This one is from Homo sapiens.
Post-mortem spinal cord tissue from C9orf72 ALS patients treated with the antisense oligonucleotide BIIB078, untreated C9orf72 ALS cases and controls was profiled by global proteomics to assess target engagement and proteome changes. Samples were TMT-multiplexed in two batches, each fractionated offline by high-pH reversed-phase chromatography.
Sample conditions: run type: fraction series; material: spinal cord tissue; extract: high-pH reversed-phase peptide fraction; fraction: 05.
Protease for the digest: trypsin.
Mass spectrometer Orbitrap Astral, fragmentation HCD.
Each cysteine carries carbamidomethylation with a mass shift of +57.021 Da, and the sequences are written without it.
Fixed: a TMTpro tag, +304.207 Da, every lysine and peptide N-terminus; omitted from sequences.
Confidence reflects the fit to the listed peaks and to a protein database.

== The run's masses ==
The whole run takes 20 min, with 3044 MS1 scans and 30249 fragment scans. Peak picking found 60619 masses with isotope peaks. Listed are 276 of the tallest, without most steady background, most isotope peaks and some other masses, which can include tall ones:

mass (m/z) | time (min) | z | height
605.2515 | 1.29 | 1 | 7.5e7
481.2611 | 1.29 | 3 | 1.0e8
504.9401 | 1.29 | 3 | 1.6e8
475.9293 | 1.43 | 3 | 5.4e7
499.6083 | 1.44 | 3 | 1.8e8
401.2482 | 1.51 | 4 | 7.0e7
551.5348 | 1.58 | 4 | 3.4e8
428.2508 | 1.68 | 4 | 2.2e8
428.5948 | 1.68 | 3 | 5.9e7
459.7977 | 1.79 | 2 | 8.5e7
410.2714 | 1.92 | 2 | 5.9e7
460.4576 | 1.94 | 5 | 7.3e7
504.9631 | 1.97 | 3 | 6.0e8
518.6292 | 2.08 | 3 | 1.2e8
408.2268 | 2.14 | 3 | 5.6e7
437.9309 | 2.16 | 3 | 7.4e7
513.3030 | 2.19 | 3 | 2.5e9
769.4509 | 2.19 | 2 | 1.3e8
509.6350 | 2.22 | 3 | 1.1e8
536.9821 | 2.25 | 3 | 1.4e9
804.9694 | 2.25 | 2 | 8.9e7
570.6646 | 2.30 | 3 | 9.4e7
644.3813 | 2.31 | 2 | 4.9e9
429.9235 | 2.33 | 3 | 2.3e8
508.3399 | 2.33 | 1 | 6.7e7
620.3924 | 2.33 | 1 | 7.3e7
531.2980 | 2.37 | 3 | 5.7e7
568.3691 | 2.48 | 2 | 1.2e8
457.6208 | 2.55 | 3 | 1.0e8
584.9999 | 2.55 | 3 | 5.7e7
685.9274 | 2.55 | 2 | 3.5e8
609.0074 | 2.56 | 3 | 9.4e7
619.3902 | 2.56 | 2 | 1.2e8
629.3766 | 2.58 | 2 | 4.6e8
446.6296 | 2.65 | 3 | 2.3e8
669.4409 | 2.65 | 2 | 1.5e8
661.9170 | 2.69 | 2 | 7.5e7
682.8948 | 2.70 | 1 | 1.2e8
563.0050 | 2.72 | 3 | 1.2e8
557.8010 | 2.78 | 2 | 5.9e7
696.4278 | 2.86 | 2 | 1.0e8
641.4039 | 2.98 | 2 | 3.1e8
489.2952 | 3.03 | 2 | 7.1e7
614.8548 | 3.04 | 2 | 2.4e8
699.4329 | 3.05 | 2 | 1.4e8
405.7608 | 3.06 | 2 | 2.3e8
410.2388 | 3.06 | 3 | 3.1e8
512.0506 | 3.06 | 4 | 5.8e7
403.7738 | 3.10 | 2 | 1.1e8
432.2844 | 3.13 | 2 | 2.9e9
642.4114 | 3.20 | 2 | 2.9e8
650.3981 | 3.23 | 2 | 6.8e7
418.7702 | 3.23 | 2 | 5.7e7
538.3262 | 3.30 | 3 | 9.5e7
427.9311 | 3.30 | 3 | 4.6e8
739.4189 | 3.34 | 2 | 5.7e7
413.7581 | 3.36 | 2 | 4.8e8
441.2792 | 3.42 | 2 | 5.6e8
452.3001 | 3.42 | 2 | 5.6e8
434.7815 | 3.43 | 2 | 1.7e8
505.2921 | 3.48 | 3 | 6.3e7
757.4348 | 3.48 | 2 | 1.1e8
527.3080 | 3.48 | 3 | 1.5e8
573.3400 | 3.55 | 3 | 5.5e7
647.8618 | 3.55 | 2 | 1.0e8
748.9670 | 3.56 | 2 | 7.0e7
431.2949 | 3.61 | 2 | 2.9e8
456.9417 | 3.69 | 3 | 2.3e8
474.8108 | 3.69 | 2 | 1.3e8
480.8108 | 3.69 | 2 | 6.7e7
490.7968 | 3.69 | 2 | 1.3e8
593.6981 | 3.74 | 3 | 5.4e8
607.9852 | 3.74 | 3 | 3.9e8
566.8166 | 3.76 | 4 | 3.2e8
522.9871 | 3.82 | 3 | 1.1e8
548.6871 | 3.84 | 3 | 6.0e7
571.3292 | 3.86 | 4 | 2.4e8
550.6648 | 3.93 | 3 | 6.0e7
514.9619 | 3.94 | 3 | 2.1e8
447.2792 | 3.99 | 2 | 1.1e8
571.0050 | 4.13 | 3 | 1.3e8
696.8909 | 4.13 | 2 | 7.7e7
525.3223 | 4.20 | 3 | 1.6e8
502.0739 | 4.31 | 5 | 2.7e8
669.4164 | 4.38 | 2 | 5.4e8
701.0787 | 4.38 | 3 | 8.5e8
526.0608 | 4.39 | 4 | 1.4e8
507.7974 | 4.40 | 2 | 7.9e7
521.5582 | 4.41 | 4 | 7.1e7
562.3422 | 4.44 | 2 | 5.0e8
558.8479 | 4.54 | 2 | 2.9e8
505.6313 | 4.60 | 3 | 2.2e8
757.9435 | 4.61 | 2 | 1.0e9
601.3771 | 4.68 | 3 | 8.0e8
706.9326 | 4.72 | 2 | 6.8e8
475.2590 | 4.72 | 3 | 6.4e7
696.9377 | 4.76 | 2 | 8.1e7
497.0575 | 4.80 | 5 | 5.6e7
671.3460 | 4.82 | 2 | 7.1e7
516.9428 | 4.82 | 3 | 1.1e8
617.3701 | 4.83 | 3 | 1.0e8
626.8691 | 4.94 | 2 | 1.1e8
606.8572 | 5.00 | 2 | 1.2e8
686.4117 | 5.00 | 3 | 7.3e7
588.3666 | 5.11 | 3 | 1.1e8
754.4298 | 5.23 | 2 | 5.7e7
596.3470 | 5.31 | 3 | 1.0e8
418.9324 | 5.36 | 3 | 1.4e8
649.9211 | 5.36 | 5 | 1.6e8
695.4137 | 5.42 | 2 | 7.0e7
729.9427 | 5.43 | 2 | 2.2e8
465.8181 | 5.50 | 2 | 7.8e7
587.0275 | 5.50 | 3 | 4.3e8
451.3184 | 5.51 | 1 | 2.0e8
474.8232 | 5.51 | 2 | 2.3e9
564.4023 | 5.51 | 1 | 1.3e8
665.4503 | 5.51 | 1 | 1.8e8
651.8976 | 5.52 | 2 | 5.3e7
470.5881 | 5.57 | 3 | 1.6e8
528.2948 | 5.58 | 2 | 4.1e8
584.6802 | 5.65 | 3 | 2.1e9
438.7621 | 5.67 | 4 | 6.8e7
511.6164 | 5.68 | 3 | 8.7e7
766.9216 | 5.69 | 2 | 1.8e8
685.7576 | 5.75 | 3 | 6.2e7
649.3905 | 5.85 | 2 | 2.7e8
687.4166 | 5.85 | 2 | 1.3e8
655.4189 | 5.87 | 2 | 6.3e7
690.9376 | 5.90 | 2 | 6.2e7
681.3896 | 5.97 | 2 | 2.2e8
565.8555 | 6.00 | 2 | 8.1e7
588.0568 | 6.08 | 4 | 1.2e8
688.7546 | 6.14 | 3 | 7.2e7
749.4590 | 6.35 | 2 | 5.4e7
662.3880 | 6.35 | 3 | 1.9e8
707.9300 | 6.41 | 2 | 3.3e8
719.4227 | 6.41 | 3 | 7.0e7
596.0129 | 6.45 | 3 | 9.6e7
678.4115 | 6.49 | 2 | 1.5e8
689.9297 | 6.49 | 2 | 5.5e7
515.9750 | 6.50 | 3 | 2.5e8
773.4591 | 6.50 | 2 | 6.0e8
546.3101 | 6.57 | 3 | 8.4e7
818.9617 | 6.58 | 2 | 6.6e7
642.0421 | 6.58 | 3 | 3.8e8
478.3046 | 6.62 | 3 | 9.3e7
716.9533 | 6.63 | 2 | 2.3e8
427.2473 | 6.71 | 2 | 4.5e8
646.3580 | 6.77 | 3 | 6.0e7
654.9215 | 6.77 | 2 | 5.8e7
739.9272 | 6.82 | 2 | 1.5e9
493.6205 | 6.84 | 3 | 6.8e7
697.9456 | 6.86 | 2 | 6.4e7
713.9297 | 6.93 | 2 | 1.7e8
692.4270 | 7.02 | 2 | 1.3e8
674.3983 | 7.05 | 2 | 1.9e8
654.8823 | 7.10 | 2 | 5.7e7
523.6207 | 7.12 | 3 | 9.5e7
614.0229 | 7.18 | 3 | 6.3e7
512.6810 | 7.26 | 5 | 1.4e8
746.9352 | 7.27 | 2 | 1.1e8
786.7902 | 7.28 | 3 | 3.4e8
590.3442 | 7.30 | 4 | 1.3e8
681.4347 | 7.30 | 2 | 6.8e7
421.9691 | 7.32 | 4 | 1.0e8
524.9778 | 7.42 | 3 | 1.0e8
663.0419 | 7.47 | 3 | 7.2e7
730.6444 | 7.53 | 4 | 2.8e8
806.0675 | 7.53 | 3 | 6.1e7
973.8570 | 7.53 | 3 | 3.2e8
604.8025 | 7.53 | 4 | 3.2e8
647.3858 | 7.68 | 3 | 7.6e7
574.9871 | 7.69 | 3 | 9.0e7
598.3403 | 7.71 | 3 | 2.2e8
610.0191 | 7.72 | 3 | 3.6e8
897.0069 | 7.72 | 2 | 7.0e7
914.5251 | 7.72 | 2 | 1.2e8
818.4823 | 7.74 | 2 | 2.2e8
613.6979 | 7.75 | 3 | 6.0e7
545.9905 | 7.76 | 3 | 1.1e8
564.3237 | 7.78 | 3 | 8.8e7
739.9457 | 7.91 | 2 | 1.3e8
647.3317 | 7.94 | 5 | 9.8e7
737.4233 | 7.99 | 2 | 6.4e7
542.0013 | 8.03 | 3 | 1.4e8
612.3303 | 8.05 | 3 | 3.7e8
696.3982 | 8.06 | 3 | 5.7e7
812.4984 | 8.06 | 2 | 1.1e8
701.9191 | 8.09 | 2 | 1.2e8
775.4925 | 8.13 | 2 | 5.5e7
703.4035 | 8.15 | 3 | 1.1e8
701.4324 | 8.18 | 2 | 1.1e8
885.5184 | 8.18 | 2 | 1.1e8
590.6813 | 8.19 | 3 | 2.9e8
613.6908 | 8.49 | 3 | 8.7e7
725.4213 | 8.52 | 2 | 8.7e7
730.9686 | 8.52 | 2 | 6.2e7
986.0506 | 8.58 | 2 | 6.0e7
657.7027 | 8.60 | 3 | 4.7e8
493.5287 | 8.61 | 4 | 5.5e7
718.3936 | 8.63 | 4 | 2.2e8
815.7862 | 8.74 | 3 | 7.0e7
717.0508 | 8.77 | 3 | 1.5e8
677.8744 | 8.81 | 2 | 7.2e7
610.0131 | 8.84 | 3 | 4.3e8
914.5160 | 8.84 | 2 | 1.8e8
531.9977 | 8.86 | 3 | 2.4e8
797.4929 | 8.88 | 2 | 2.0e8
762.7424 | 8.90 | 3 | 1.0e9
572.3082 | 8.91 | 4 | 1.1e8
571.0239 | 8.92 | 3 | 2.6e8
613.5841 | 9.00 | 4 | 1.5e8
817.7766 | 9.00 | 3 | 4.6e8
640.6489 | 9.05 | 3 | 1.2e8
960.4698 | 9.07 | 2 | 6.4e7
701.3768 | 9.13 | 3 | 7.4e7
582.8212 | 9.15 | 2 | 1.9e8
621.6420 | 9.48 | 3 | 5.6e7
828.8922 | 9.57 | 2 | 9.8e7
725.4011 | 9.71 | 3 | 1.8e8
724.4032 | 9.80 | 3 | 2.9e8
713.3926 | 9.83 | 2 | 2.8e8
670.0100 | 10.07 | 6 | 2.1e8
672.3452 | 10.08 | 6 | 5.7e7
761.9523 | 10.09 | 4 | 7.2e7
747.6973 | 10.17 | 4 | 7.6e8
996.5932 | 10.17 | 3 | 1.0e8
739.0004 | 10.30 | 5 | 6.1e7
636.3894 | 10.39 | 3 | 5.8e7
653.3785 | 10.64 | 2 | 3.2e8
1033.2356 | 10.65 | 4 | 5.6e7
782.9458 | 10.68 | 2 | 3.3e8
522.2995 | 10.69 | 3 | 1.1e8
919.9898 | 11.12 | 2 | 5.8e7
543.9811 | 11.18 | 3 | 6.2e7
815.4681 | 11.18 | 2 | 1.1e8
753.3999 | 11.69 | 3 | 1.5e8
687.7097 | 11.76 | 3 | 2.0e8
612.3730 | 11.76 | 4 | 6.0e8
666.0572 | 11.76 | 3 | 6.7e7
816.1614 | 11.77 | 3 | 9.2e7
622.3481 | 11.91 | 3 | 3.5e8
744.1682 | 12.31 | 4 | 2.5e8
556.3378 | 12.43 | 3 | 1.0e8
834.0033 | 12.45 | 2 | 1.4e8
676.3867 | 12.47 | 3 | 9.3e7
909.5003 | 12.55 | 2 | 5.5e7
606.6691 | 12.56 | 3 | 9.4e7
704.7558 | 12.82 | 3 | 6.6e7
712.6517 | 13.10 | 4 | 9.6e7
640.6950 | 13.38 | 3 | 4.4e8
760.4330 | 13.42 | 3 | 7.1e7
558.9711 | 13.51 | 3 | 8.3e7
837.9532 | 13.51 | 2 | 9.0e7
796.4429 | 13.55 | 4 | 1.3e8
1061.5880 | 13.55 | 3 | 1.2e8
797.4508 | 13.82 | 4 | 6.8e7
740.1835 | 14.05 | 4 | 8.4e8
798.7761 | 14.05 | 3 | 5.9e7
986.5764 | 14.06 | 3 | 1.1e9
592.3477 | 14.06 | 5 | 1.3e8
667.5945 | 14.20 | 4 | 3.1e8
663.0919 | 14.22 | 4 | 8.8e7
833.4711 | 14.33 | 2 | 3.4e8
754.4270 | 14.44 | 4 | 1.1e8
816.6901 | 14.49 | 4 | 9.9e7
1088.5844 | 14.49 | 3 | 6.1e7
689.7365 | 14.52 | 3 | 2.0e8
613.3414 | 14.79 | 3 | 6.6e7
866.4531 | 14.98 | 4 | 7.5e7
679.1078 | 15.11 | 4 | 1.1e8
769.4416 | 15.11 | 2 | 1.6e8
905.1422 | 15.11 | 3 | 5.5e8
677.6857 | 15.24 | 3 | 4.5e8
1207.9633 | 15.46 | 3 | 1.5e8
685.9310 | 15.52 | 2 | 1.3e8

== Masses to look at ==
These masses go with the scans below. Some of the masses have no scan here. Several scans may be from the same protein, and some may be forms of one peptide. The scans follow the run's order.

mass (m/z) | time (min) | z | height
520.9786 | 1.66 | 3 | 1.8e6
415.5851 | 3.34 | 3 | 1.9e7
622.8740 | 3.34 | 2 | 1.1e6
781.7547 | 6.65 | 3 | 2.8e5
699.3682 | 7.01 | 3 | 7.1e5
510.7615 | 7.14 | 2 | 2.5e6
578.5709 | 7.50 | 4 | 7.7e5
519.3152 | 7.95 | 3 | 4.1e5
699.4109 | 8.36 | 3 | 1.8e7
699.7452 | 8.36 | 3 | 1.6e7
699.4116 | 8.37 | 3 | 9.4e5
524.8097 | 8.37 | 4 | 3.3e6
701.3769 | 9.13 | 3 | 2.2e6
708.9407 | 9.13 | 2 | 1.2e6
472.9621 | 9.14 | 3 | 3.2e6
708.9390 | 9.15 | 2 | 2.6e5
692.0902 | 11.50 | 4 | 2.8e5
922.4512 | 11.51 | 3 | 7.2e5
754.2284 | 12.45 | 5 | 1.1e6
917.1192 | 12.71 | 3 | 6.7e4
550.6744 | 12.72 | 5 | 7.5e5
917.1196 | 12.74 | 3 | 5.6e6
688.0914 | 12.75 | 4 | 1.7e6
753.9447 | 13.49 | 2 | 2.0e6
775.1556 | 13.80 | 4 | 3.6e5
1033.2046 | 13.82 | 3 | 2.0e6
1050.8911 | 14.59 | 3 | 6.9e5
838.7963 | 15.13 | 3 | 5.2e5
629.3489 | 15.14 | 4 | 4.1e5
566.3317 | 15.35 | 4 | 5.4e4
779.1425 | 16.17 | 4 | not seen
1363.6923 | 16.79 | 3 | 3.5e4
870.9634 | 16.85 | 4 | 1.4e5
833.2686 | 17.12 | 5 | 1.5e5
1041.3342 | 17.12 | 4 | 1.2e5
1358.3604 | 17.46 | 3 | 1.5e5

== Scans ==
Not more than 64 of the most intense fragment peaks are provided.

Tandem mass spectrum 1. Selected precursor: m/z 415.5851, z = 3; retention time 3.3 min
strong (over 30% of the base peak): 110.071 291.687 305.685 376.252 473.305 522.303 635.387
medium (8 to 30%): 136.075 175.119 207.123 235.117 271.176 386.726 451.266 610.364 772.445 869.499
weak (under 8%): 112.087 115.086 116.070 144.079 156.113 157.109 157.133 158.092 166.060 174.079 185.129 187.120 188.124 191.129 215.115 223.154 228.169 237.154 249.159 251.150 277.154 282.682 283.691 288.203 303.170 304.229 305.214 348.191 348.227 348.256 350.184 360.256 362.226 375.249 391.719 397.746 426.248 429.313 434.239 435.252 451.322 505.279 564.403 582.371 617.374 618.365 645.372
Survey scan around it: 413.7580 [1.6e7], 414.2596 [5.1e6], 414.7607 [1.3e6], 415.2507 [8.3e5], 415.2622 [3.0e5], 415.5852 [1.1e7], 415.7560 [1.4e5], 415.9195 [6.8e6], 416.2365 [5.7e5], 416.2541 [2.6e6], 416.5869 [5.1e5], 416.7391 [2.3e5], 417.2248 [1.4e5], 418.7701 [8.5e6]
Call: APHLAYLR - 99%
Source protein: Acetyl-CoA acetyltransferase, cytosolic (ACAT2, Q9BWD1)
Matched peaks:
175.119,y1
288.203,y2
451.266,y3
522.303,y4
635.387,y5
772.445,y6
386.726,y6²⁺
869.499,y7
435.252,y7²⁺
376.252,b1
473.305,b2
610.364,b3
305.685,b3²⁺
362.226,b4²⁺
397.746,b5²⁺
157.109,y1-H2O
158.092,y1-NH3
271.176,y2-NH3
434.239,y3-NH3
505.279,y4-NH3
618.365,y5-NH3
348.256,a1
582.371,a3
157.133,int(LA-CO)
185.129,int(LA)
207.123,int(PH-CO)
223.154,int(HL-CO)
235.117,int(PH)
249.159,int(YL-CO)
251.150,int(HL)
277.154,int(YL)
348.191,int(LAY)
110.071,imm H
112.087,imm R-NH3
136.075,imm Y
305.214,tag ion

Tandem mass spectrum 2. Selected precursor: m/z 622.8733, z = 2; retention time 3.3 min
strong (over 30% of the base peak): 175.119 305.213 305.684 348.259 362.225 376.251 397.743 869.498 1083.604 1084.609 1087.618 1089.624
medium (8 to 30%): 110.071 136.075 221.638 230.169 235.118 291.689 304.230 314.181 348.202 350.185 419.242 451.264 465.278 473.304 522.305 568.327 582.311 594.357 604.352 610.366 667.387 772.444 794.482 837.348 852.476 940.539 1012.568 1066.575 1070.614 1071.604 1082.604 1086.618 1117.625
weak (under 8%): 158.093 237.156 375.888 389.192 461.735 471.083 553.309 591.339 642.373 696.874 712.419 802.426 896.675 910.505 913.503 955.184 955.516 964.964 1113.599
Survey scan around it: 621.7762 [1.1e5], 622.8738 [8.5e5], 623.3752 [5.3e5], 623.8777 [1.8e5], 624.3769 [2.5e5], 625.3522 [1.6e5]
The same neutral mass as scan 1, at another charge and at about the same time. Shared peaks include scan 1's b3, b4²⁺, b5²⁺, y1, y3, y4, y6 and y7.
Call: APHLAYLR - 99%
Source protein: Acetyl-CoA acetyltransferase, cytosolic (ACAT2, Q9BWD1)
Matched peaks:
175.119,y1
451.264,y3
522.305,y4
772.444,y6
869.498,y7
376.251,b1
473.304,b2
610.366,b3
362.225,b4²⁺
794.482,b5
397.743,b5²⁺
1070.614,b7
158.093,y1-NH3
852.476,y7-NH3
348.259,a1
348.202,int(PHL)
419.242,int(PHLA)
110.071,imm H
136.075,imm Y
305.213,tag ion

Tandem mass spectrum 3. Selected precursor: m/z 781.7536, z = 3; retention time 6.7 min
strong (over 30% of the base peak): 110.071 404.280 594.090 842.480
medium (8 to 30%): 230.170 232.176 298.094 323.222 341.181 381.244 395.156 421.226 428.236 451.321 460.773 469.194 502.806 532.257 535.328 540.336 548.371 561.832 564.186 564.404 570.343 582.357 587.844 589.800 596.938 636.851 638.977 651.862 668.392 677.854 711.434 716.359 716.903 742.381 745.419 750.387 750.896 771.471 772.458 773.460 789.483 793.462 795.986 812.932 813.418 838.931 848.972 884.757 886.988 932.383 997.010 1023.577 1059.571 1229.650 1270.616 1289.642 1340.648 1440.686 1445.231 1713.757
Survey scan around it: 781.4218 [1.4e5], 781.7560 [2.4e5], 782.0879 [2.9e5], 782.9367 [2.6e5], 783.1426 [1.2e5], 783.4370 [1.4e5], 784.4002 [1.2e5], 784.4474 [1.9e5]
Call: VLQGSITHCAEPYMK as its M+1 isotope - 99%
Source protein: Dedicator of cytokinesis protein 9 (DOCK9, Q9BZ29)
Matched peaks:
451.321,y1
582.357,y2
745.419,y3
842.480,y4
1440.686,y9
404.280,b1
789.483,b5
750.896,b11²⁺
771.471,b5-H2O
772.458,b5-NH3
561.832,b8-H2O²⁺
677.854,b10-NH3²⁺
742.381,b11-NH3²⁺
110.071,imm H
773.460,b5-NH3+i

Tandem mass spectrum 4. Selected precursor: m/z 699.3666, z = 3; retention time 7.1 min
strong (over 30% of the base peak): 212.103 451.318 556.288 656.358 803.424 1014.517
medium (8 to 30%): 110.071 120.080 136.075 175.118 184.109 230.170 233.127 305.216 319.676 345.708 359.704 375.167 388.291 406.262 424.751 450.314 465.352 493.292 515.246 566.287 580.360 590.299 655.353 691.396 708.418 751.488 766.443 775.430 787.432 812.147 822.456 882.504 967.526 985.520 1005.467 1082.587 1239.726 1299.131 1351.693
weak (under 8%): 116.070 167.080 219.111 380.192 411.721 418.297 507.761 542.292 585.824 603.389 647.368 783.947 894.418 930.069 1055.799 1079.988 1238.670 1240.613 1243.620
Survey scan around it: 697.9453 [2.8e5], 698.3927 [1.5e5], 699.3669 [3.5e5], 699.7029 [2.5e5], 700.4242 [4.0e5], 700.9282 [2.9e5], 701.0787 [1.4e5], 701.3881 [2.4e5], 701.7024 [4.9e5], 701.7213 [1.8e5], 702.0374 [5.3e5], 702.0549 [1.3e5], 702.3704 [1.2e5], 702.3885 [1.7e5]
Call: TSYFPNPYNQEK - 99%
Source protein: Secretogranin-2 (SCG2, P13521)
Matched peaks:
451.318,y1
580.360,y2
708.418,y3
822.456,y4
985.520,y5
1082.587,y6
406.262,b1
493.292,b2
656.358,b3
803.424,b4
1014.517,b6
691.396,y3-NH3
345.708,y3-H2O²⁺
590.299,y7-NH3²⁺
775.430,a4
184.109,int(PN-CO)
212.103,int(PN)
375.167,int(NPY)
120.080,imm F
136.075,imm Y
305.216,tag ion

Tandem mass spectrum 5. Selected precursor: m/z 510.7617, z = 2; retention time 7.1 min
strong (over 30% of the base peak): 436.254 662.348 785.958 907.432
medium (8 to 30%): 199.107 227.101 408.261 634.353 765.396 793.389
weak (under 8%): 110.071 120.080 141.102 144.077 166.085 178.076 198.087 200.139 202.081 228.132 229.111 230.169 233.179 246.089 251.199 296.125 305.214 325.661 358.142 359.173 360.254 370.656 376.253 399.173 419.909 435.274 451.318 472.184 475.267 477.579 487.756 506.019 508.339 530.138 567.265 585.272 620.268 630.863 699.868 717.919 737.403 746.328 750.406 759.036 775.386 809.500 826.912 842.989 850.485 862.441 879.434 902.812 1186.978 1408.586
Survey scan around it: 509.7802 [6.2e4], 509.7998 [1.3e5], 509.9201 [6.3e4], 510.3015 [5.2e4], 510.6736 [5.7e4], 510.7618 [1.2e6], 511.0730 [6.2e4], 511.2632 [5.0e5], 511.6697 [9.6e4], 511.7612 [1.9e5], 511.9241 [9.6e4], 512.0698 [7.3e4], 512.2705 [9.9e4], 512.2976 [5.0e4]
Call: unassigned

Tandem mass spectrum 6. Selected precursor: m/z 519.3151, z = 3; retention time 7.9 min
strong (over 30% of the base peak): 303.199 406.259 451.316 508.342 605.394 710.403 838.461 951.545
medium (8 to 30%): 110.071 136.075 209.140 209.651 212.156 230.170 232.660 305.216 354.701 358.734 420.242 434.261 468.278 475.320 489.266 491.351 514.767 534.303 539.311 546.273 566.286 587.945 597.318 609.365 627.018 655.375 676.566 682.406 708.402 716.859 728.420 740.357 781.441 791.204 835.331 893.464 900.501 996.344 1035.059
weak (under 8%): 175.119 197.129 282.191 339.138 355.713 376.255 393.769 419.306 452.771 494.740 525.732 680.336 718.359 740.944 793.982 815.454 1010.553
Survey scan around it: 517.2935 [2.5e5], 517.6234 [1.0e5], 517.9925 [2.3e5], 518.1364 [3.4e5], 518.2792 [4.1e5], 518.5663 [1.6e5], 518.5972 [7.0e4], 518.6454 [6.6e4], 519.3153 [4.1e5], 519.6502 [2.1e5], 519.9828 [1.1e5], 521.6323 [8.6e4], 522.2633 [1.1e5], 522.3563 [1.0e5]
Call: YELAGLPGK - 99%
Source protein: Metabotropic glycine receptor (GPR158, Q5T848)
Matched peaks:
451.316,y1
508.342,y2
605.394,y3
303.199,y3²⁺
468.278,b1
597.318,b2
710.403,b3
781.441,b4
838.461,b5
951.545,b6
682.406,a3
136.075,imm Y
305.216,tag ion

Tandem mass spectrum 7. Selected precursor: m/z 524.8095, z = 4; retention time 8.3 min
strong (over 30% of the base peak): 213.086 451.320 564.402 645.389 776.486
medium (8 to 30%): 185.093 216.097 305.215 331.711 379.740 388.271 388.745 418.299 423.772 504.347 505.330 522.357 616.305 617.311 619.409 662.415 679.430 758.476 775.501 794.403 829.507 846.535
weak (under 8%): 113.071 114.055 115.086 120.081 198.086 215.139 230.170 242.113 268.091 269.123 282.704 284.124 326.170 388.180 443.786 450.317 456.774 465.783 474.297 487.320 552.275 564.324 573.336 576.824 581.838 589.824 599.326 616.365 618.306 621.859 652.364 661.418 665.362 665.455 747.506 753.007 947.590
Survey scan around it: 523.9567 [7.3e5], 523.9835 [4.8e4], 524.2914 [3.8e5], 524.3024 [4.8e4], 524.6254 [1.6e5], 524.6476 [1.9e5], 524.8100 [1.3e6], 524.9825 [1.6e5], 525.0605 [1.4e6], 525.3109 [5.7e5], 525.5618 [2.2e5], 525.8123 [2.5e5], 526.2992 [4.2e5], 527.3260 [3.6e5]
Call: LSR[Deamidated]LATNTSAPDLK - 90%
Source protein: Microtubule-associated protein 4 (MAP4, P27816)
Matched peaks:
451.320,y1
564.402,y2
282.704,y2²⁺
679.430,y3
776.486,y4
388.745,y4²⁺
418.299,b1
505.330,b2
662.415,b3
331.711,b3²⁺
775.501,b4
846.535,b5
423.772,b5²⁺
947.590,b6
474.297,b6²⁺
581.838,b8²⁺
661.418,y3-H2O
487.320,b2-H2O
645.389,b3-NH3
758.476,b4-NH3
379.740,b4-NH3²⁺
829.507,b5-NH3
465.783,b6-NH3²⁺
652.364,b10-NH3²⁺
747.506,a4
185.093,int(PD-CO)
198.086,int(TN-H2O)
213.086,int(PD)
216.097,int(TN)
284.124,int(APD)
326.170,int(PDL)
388.180,int(ATNT)
305.215,tag ion

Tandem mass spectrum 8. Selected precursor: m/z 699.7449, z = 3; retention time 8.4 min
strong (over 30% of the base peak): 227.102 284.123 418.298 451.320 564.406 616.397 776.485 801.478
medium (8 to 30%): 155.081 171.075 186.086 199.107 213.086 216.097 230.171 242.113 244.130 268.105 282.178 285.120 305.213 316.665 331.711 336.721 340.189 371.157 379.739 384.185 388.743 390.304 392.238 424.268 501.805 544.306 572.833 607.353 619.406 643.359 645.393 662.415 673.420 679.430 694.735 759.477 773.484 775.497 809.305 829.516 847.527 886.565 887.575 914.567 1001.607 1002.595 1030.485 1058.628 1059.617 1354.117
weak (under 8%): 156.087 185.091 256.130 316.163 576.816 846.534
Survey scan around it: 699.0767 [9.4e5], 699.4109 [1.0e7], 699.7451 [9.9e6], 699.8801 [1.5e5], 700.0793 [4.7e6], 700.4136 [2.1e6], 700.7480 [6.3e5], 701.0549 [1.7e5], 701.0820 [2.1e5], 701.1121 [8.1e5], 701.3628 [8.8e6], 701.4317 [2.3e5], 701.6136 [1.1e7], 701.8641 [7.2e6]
Call: LSRLATN[Deamidated]TSAPDLK as its M+1 isotope - 55%
Source protein: Microtubule-associated protein 4 (MAP4, P27816), if the peptide is right
Matched peaks:
451.320,y1
564.406,y2
679.430,y3
776.485,y4
388.743,y4²⁺
847.527,y5
424.268,y5²⁺
418.298,b1
662.415,y3-NH3
331.711,y3-NH3²⁺
379.739,y4-H2O²⁺
829.516,y5-H2O
572.833,b8-H2O²⁺
390.304,a1
256.130,int(SAP)
284.123,int(APD)
371.157,int(SAPD)
305.213,tag ion

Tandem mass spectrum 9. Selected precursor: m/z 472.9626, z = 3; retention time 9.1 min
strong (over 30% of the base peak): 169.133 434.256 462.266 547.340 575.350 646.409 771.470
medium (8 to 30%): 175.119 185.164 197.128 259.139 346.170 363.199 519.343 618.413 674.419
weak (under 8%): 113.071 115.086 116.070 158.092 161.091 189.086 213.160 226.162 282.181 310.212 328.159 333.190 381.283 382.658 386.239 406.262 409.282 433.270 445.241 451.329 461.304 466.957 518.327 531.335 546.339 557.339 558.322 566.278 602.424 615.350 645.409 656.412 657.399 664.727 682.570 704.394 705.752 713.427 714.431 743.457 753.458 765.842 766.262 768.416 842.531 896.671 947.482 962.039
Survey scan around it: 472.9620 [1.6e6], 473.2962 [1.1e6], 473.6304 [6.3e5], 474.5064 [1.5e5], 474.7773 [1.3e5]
Call: EIVPVLVSTR - 99%
Source protein: Acetyl-CoA acetyltransferase, cytosolic (ACAT2, Q9BWD1)
Matched peaks:
175.119,y1
363.199,y3
462.266,y4
575.350,y5
674.419,y6
771.470,y7
386.239,y7²⁺
434.256,b1
547.340,b2
646.409,b3
743.457,b4
842.531,b5
158.092,y1-NH3
259.139,y2-NH3
346.170,y3-NH3
445.241,y4-NH3
557.339,y5-H2O
558.322,y5-NH3
656.412,y6-H2O
753.458,y7-H2O
406.262,a1
519.343,a2
618.413,a3
466.957,precursor-H2O³⁺
161.091,int(ST-CO)
169.133,int(VP-CO)
185.164,int(IV-CO)
189.086,int(ST)
197.128,int(VP)
213.160,int(IV)
310.212,int(IVP)
409.282,int(IVPV)

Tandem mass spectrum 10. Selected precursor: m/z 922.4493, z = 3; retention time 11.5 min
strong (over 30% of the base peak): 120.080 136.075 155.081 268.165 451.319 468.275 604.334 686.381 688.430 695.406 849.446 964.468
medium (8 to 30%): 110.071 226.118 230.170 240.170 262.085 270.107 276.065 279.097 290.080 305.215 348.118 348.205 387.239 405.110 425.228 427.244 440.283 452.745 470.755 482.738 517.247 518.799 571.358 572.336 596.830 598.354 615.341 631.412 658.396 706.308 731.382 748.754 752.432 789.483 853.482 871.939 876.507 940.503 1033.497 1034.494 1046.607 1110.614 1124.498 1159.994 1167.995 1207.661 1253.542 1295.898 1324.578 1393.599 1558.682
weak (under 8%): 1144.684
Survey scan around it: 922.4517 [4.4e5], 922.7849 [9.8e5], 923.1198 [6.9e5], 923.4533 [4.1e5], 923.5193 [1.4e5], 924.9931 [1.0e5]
Call: YFAYDCEASFPGISTGPM[Oxidation]K - 99%
Source protein: Laminin subunit beta-1 (LAMB1, P07942)
Matched peaks:
451.319,y1
598.354,y2
695.406,y3
348.205,y3²⁺
752.432,y4
853.482,y5
427.244,y5²⁺
940.503,y6
470.755,y6²⁺
1110.614,y8
1207.661,y9
604.334,y9²⁺
468.275,b1
615.341,b2
686.381,b3
849.446,b4
964.468,b5
1124.498,b6
1253.542,b7
1324.578,b8
1558.682,b10
631.412,y3-CH4SO
688.430,y4-CH4SO
876.507,y6-CH4SO
1046.607,y8-CH4SO
572.336,y9-CH4SO²⁺
1393.599,b9-H2O
440.283,a1
155.081,int(PG)
262.085,int(CE-CO)
268.165,int(PGI)
276.065,int(DC)
279.097,int(YD)
290.080,int(CE)
120.080,imm F
136.075,imm Y
305.215,tag ion

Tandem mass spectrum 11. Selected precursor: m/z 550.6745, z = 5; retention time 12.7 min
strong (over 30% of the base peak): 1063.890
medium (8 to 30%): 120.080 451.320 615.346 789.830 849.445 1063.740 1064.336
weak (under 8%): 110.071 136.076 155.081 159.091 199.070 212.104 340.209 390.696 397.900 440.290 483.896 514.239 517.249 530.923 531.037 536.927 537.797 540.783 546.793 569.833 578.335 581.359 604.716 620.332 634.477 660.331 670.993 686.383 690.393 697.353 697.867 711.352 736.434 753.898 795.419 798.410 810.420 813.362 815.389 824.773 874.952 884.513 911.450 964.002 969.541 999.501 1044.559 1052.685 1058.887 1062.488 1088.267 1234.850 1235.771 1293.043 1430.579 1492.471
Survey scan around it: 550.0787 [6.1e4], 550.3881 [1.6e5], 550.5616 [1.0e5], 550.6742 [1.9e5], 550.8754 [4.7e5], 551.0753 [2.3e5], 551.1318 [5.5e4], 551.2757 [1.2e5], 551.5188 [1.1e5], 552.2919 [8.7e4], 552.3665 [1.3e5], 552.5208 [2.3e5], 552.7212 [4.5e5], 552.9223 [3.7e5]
Against scan 10, the neutral mass is about 15.99 Da lighter. Shared peaks include scan 10's b2, b3, b4 and y1. Moved by the same mass, divided by the ion's charge: that scan's y3²⁺ to 340.209, y4 to 736.434.
Call: YFAYDCEASFPGISTGPMK - 90%
Source protein: Laminin subunit beta-1 (LAMB1, P07942)
Matched peaks:
451.320,y1
340.209,y3²⁺
736.434,y4
615.346,b2
686.383,b3
849.445,b4
120.080,imm F
136.076,imm Y

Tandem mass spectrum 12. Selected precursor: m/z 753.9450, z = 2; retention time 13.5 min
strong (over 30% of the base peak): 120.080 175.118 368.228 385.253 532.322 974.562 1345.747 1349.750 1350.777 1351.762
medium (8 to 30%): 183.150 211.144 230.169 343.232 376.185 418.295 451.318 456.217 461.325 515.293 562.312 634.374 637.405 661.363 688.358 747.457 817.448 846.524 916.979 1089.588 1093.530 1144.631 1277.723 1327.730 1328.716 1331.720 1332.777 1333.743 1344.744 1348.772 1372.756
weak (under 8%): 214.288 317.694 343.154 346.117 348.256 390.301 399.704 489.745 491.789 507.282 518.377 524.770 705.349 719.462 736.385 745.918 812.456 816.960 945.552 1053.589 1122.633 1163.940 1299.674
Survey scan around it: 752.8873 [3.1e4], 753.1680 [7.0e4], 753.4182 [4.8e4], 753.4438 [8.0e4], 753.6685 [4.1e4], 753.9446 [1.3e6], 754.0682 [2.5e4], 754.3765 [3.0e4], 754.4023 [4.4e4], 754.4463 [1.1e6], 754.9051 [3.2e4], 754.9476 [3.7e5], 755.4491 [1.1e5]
Call: LDTLVEFPIR - 99%
Source protein: Ubiquitin carboxyl-terminal hydrolase 11 (USP11, P51784)
Matched peaks:
175.118,y1
385.253,y3
532.322,y4
661.363,y5
974.562,y8
1089.588,y9
418.295,b1
634.374,b3
747.457,b4
846.524,b5
1122.633,b7
1332.777,b9
368.228,y3-NH3
515.293,y4-NH3
390.301,a1
719.462,a4
183.150,int(PI-CO)
211.144,int(PI)
376.185,int(VEF)
120.080,imm F

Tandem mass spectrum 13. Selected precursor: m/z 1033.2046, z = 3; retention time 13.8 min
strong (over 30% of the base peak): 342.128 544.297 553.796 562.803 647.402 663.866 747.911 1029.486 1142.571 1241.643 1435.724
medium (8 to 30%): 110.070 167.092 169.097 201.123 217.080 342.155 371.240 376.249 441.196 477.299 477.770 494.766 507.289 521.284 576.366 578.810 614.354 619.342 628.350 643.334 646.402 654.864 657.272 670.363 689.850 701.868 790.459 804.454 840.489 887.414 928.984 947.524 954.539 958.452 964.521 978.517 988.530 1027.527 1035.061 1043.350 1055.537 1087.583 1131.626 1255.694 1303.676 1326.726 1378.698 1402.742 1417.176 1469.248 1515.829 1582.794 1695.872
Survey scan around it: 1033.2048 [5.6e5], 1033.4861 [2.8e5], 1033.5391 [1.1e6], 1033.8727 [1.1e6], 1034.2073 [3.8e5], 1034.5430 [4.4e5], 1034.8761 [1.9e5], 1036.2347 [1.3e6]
Call: ATVAPEDVSEVIFGHVLAAGCGQNPVR - 99%
Source protein: Acetyl-CoA acetyltransferase, cytosolic (ACAT2, Q9BWD1)
Matched peaks:
371.240,y3
670.363,y6
887.414,y8
958.452,y9
1029.486,y10
1142.571,y11
1241.643,y12
1378.698,y13
689.850,y13²⁺
1435.724,y14
1582.794,y15
1695.872,y16
1055.537,y20²⁺
376.249,b1
477.299,b2
576.366,b3
647.402,b4
988.530,b7
1087.583,b8
1303.676,b10
1402.742,b11
1515.829,b12
928.984,b15²⁺
978.517,b16²⁺
1035.061,b17²⁺
1027.527,precursor-NH3³⁺
169.097,int(AP)
201.123,int(TV)
217.080,int(SE)
342.128,int(PED)
342.155,int(FGH)
441.196,int(PEDV)
657.272,int(PEDVSE)
110.070,imm H

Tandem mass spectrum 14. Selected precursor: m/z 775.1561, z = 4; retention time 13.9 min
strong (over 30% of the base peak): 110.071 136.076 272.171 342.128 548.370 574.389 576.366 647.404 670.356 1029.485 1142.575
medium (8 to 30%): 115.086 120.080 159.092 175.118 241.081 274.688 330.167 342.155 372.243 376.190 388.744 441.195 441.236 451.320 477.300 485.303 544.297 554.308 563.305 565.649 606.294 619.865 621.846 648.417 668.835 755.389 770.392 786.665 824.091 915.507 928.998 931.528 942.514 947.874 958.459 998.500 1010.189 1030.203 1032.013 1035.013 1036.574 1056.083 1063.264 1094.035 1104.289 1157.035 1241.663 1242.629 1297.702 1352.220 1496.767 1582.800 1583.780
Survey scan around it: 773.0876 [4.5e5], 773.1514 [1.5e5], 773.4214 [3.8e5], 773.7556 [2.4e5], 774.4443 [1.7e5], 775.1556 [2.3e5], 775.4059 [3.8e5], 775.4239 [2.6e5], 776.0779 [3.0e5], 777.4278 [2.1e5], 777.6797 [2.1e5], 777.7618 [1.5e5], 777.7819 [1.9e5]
Same neutral mass as scan 13, in a different charge state and at about the same time. Recurring here: scan 13's b4, b15²⁺, y6, y9, y10, y11, y12 and y15.
Call: ATVAPEDVSEVIFGHVLAAGCGQNPVR - 90%
Source protein: Acetyl-CoA acetyltransferase, cytosolic (ACAT2, Q9BWD1)
Matched peaks:
175.118,y1
670.356,y6
958.459,y9
1029.485,y10
1142.575,y11
1241.663,y12
1582.800,y15
477.300,b2
576.366,b3
647.404,b4
928.998,b15²⁺
548.370,a3
342.128,int(PED)
342.155,int(FGH)
441.195,int(PEDV)
110.071,imm H
120.080,imm F

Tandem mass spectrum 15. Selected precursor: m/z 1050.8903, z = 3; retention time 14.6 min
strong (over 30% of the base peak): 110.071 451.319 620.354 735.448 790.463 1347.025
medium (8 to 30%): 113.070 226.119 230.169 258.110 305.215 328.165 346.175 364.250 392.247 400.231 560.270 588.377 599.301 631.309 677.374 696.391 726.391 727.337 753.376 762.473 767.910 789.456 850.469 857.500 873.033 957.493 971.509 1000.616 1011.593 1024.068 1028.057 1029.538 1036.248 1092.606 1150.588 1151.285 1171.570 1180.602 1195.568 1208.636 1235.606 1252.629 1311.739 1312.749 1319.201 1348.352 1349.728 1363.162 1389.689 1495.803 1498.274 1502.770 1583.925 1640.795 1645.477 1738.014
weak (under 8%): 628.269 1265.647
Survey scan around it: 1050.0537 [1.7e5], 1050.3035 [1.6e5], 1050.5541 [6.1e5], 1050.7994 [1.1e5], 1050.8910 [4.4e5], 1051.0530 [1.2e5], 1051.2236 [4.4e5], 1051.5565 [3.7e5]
Call: SLDGIPFTVDAGGLIHCIEDFHK as its M+1 isotope - 99%
Source protein: Lipoma-preferred partner (LPP, Q93052)
Matched peaks:
451.319,y1
588.377,y2
735.448,y3
850.469,y4
1092.606,y6
1252.629,y7
1389.689,y8
1502.770,y9
1180.602,y18²⁺
1265.647,y20²⁺
392.247,b1
620.354,b3
677.374,b4
790.463,b5
1349.728,b10
1029.538,b17²⁺
1150.588,b19²⁺
1235.606,y7-NH3
364.250,a1
328.165,int(PFT-H2O)
346.175,int(PFT)
560.270,int(PFTVD)
631.309,int(PFTVDA)
110.071,imm H
305.215,tag ion

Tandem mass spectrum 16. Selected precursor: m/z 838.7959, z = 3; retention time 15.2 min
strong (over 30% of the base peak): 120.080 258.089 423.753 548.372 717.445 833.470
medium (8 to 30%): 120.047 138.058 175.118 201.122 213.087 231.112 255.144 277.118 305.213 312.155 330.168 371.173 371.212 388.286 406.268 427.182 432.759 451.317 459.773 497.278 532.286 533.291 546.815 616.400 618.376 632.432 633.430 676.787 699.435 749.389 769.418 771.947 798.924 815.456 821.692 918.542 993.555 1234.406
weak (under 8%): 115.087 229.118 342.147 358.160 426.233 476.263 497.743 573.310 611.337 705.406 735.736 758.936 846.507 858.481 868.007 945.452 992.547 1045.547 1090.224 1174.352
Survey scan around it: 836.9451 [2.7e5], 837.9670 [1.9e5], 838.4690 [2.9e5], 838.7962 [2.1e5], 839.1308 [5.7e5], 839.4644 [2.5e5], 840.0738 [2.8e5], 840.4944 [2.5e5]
Call: TPITFEVEEFVPCIPK - 90%
Source protein: Dedicator of cytokinesis protein 9 (DOCK9, Q9BZ29)
Matched peaks:
451.317,y1
548.372,y2
918.542,y5
459.773,y5²⁺
406.268,b1
616.400,b3
717.445,b4
993.555,b6
699.435,b4-H2O
846.507,b5-H2O
358.160,int(EVE)
371.173,int(PCI)
120.080,imm F
305.213,tag ion

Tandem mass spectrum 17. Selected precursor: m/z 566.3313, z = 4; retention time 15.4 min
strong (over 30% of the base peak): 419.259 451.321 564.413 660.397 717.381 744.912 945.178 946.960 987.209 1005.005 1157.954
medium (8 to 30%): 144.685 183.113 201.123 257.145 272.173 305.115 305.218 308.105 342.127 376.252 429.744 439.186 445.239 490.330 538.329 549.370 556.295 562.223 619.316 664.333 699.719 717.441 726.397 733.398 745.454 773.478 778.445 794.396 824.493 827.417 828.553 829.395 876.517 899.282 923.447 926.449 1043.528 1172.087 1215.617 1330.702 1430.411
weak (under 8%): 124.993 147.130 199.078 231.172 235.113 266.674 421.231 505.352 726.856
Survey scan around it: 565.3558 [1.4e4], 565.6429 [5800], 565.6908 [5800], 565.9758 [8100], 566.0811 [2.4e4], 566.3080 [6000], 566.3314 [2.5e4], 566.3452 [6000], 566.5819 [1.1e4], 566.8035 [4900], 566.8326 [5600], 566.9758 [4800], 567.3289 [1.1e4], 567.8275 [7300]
Call: NLQIPPEDLIEMLK as its M+1 isotope - 80%
Source protein: Secretogranin-2 (SCG2, P13521), if the peptide is right
Matched peaks:
451.321,y1
564.413,y2
824.493,y4
744.912,y10²⁺
419.259,b1
660.397,b3
773.478,b4
342.127,int(PED)
439.186,int(PPED)

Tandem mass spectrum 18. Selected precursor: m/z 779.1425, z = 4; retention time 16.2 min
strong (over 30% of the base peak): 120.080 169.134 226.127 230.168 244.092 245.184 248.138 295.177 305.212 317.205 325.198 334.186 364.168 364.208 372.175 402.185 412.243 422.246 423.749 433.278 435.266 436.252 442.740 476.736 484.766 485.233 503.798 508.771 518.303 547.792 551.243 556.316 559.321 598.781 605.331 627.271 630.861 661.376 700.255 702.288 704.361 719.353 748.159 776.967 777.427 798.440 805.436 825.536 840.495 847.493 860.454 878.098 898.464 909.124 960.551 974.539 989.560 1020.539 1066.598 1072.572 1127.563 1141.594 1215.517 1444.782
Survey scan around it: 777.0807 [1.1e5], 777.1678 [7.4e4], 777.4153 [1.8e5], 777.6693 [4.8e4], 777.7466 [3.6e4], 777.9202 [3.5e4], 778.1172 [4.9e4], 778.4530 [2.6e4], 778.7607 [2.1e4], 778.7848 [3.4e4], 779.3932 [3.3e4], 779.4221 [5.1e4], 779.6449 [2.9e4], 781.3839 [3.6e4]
Call: no reliable match

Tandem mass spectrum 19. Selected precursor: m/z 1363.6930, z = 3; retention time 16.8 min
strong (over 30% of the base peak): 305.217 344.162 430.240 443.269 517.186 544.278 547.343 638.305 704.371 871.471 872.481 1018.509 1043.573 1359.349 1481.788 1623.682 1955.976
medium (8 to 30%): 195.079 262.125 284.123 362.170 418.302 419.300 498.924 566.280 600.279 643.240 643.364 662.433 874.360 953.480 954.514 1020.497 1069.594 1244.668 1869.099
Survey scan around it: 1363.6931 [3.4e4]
Call: LELPQYTSSDSDVESPYTLIDSLVLM[Oxidation]PYCK as its M+1 isotope - 60%
Source protein: Laminin subunit beta-1 (LAMB1, P07942), if the peptide is right
Matched peaks:
871.471,y4
1018.509,y5
418.302,b1
547.343,b2
1955.976,b15
954.514,y5-CH4SO
305.217,tag ion
872.481,y4+i

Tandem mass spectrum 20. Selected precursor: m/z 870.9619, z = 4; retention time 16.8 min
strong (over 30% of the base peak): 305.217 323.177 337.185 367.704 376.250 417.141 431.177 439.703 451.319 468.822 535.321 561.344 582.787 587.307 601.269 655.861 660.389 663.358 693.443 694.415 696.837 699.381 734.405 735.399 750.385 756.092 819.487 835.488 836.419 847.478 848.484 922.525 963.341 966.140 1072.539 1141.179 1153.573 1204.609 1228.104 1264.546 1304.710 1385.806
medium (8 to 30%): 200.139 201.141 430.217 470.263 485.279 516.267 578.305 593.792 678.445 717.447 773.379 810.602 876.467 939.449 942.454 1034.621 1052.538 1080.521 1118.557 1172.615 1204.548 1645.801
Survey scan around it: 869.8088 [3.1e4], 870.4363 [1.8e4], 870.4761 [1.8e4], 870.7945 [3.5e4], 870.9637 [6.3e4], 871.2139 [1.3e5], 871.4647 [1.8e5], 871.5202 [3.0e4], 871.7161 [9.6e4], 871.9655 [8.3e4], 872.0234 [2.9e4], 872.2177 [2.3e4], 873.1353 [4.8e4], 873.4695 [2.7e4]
Call: AGTEALPDGLSVEDILNLLGM[Oxidation]ESAANQK - 90%
Source protein: Secretogranin-2 (SCG2, P13521)
Matched peaks:
451.319,y1
835.488,y5
922.525,y6
376.250,b1
663.358,b4
734.405,b5
847.478,b6
1304.710,y10-CH4SO
819.487,a6

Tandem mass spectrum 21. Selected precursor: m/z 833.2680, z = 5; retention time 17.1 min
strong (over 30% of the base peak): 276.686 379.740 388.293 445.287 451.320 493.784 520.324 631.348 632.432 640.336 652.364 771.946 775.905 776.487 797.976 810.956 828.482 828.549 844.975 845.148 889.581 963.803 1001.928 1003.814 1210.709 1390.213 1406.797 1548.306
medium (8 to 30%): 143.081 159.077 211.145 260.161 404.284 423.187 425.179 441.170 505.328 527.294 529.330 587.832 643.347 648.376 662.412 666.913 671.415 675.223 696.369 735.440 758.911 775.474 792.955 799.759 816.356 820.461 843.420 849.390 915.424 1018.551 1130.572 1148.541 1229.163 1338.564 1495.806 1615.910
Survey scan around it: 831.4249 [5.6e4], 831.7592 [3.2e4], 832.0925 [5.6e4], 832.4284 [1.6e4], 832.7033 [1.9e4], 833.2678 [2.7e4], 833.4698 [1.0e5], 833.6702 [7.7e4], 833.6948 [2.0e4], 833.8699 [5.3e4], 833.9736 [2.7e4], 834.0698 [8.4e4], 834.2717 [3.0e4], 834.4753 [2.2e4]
Call: VTLSALDTSESSFTPLVVIELAQDVKEETK - 90%
Source protein: Anoctamin-10 (ANO10, Q9NW15)
Matched peaks:
451.320,y1
276.686,y2²⁺
671.415,y6²⁺
792.955,y8²⁺
828.482,y9²⁺
404.284,b1
505.328,b2
776.487,b5
889.581,b6
1495.806,b12
662.412,y6-H2O²⁺

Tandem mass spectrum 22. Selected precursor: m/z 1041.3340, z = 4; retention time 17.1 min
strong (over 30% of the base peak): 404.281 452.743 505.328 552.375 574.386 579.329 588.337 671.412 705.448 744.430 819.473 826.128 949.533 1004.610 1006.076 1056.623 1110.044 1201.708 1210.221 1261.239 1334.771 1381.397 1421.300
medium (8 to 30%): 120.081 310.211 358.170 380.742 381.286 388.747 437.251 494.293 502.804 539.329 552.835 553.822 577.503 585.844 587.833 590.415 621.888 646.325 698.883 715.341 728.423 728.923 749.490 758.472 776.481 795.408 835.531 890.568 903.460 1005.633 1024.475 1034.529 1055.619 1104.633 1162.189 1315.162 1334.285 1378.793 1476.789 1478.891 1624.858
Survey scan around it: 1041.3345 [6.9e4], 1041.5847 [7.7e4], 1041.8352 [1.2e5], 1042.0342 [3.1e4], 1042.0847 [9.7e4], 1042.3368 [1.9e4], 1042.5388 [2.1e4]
The same neutral mass as scan 21, in a different charge state and at about the same time. Shared peaks include that scan's b1, b2, b5 and y6²⁺.
Call: VTLSALDTSESSFTPLVVIELAQDVKEETK - 99%
Source protein: Anoctamin-10 (ANO10, Q9NW15)
Matched peaks:
552.375,y2
621.888,y5²⁺
671.412,y6²⁺
728.923,y7²⁺
949.533,y11²⁺
1006.076,y12²⁺
1055.619,y13²⁺
1210.221,y16²⁺
1334.285,y18²⁺
1421.300,y20²⁺
404.281,b1
505.328,b2
705.448,b4
776.481,b5
1004.610,b7
819.473,y9-H2O²⁺
1201.708,y16-NH3²⁺
758.472,b5-H2O
1624.858,b13-H2O
590.415,a3
310.211,int(PLV)
120.081,imm F

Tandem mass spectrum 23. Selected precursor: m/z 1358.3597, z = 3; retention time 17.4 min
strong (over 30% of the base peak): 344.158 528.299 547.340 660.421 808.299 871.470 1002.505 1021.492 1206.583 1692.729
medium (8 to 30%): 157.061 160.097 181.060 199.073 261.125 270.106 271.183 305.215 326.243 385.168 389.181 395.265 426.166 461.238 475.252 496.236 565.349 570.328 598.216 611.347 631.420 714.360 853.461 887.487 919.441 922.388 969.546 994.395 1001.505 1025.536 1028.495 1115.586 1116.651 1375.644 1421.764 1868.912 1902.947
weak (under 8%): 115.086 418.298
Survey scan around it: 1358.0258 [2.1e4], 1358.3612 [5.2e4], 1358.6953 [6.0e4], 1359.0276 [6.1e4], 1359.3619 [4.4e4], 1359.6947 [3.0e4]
Call: LELPQYTSSDSDVESPYTLIDSLVLMPYCK as its M+1 isotope - 90%
Source protein: Laminin subunit beta-1 (LAMB1, P07942)
Matched peaks:
611.347,y2
871.470,y4
1002.505,y5
1115.586,y6
418.298,b1
547.340,b2
660.421,b3
1868.912,b14
326.243,int(LVL)
389.181,int(PQY)
475.252,int(PYTL)
305.215,tag ion

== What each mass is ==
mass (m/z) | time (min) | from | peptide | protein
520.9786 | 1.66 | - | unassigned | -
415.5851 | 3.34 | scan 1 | APHLAYLR | ACAT2
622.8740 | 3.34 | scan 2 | APHLAYLR | ACAT2
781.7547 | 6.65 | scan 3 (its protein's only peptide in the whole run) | VLQGSITHCAEPYMK as its M+1 isotope | DOCK9 (rests on one peptide)
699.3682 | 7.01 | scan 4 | TSYFPNPYNQEK | SCG2
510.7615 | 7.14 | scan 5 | unassigned | -
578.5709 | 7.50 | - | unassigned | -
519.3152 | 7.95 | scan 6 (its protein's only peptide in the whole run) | YELAGLPGK | GPR158 (rests on one peptide)
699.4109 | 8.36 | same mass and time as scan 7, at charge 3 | LSR[Deamidated]LATNTSAPDLK | MAP4
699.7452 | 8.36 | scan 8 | LSRLATN[Deamidated]TSAPDLK as its M+1 isotope (uncertain) | MAP4, if the peptide is right
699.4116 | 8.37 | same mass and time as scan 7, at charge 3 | LSR[Deamidated]LATNTSAPDLK | MAP4
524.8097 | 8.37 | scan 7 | LSR[Deamidated]LATNTSAPDLK | MAP4
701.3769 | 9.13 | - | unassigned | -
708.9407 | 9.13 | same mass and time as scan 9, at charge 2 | EIVPVLVSTR | ACAT2
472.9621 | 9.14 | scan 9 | EIVPVLVSTR | ACAT2
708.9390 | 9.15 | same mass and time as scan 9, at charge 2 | EIVPVLVSTR | ACAT2
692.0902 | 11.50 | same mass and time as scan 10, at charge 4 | YFAYDCEASFPGISTGPM[Oxidation]K | LAMB1
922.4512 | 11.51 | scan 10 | YFAYDCEASFPGISTGPM[Oxidation]K | LAMB1
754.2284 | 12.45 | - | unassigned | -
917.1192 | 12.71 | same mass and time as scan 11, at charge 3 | YFAYDCEASFPGISTGPMK | LAMB1
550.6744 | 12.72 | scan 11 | YFAYDCEASFPGISTGPMK | LAMB1
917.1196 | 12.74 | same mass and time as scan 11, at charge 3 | YFAYDCEASFPGISTGPMK | LAMB1
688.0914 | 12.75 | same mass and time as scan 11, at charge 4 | YFAYDCEASFPGISTGPMK | LAMB1
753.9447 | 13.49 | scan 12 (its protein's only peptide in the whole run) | LDTLVEFPIR | USP11 (rests on one peptide)
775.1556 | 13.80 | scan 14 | ATVAPEDVSEVIFGHVLAAGCGQNPVR | ACAT2
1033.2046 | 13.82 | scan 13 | ATVAPEDVSEVIFGHVLAAGCGQNPVR | ACAT2
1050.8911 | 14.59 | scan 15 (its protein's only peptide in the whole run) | SLDGIPFTVDAGGLIHCIEDFHK as its M+1 isotope | LPP (rests on one peptide)
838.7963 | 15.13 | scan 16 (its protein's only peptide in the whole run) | TPITFEVEEFVPCIPK | DOCK9 (rests on one peptide)
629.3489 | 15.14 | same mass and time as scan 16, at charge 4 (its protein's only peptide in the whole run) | TPITFEVEEFVPCIPK | DOCK9 (rests on one peptide)
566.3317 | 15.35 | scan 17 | NLQIPPEDLIEMLK as its M+1 isotope (uncertain) | SCG2, if the peptide is right
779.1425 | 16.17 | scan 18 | unassigned | -
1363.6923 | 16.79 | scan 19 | LELPQYTSSDSDVESPYTLIDSLVLM[Oxidation]PYCK as its M+1 isotope (uncertain) | LAMB1, if the peptide is right
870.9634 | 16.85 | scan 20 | AGTEALPDGLSVEDILNLLGM[Oxidation]ESAANQK | SCG2
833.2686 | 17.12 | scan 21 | VTLSALDTSESSFTPLVVIELAQDVKEETK | ANO10
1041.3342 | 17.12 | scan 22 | VTLSALDTSESSFTPLVVIELAQDVKEETK | ANO10
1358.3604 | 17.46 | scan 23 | LELPQYTSSDSDVESPYTLIDSLVLMPYCK as its M+1 isotope | LAMB1

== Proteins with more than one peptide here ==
- Scans 1, 2, 9, 13 and 14: 3 peptides of Acetyl-CoA acetyltransferase, cytosolic (ACAT2, Q9BWD1). These scans cover residues 45-71, 125-132 and 201-210 of its 397 residues.
- Scans 3 and 16: 2 peptides of Dedicator of cytokinesis protein 9 (DOCK9, Q9BZ29). These scans cover residues 482-496 and 616-631 of its 2069 residues.
- Scans 4 and 20: 2 peptides of Secretogranin-2 (SCG2, P13521). These scans cover residues 422-461 of its 617 residues. Scan 17 may belong here too.
- Scans 10, 11 and 23: 2 peptides of Laminin subunit beta-1 (LAMB1, P07942). These scans cover residues 165-183 and 682-711 of its 1786 residues. Scan 19 may belong here too.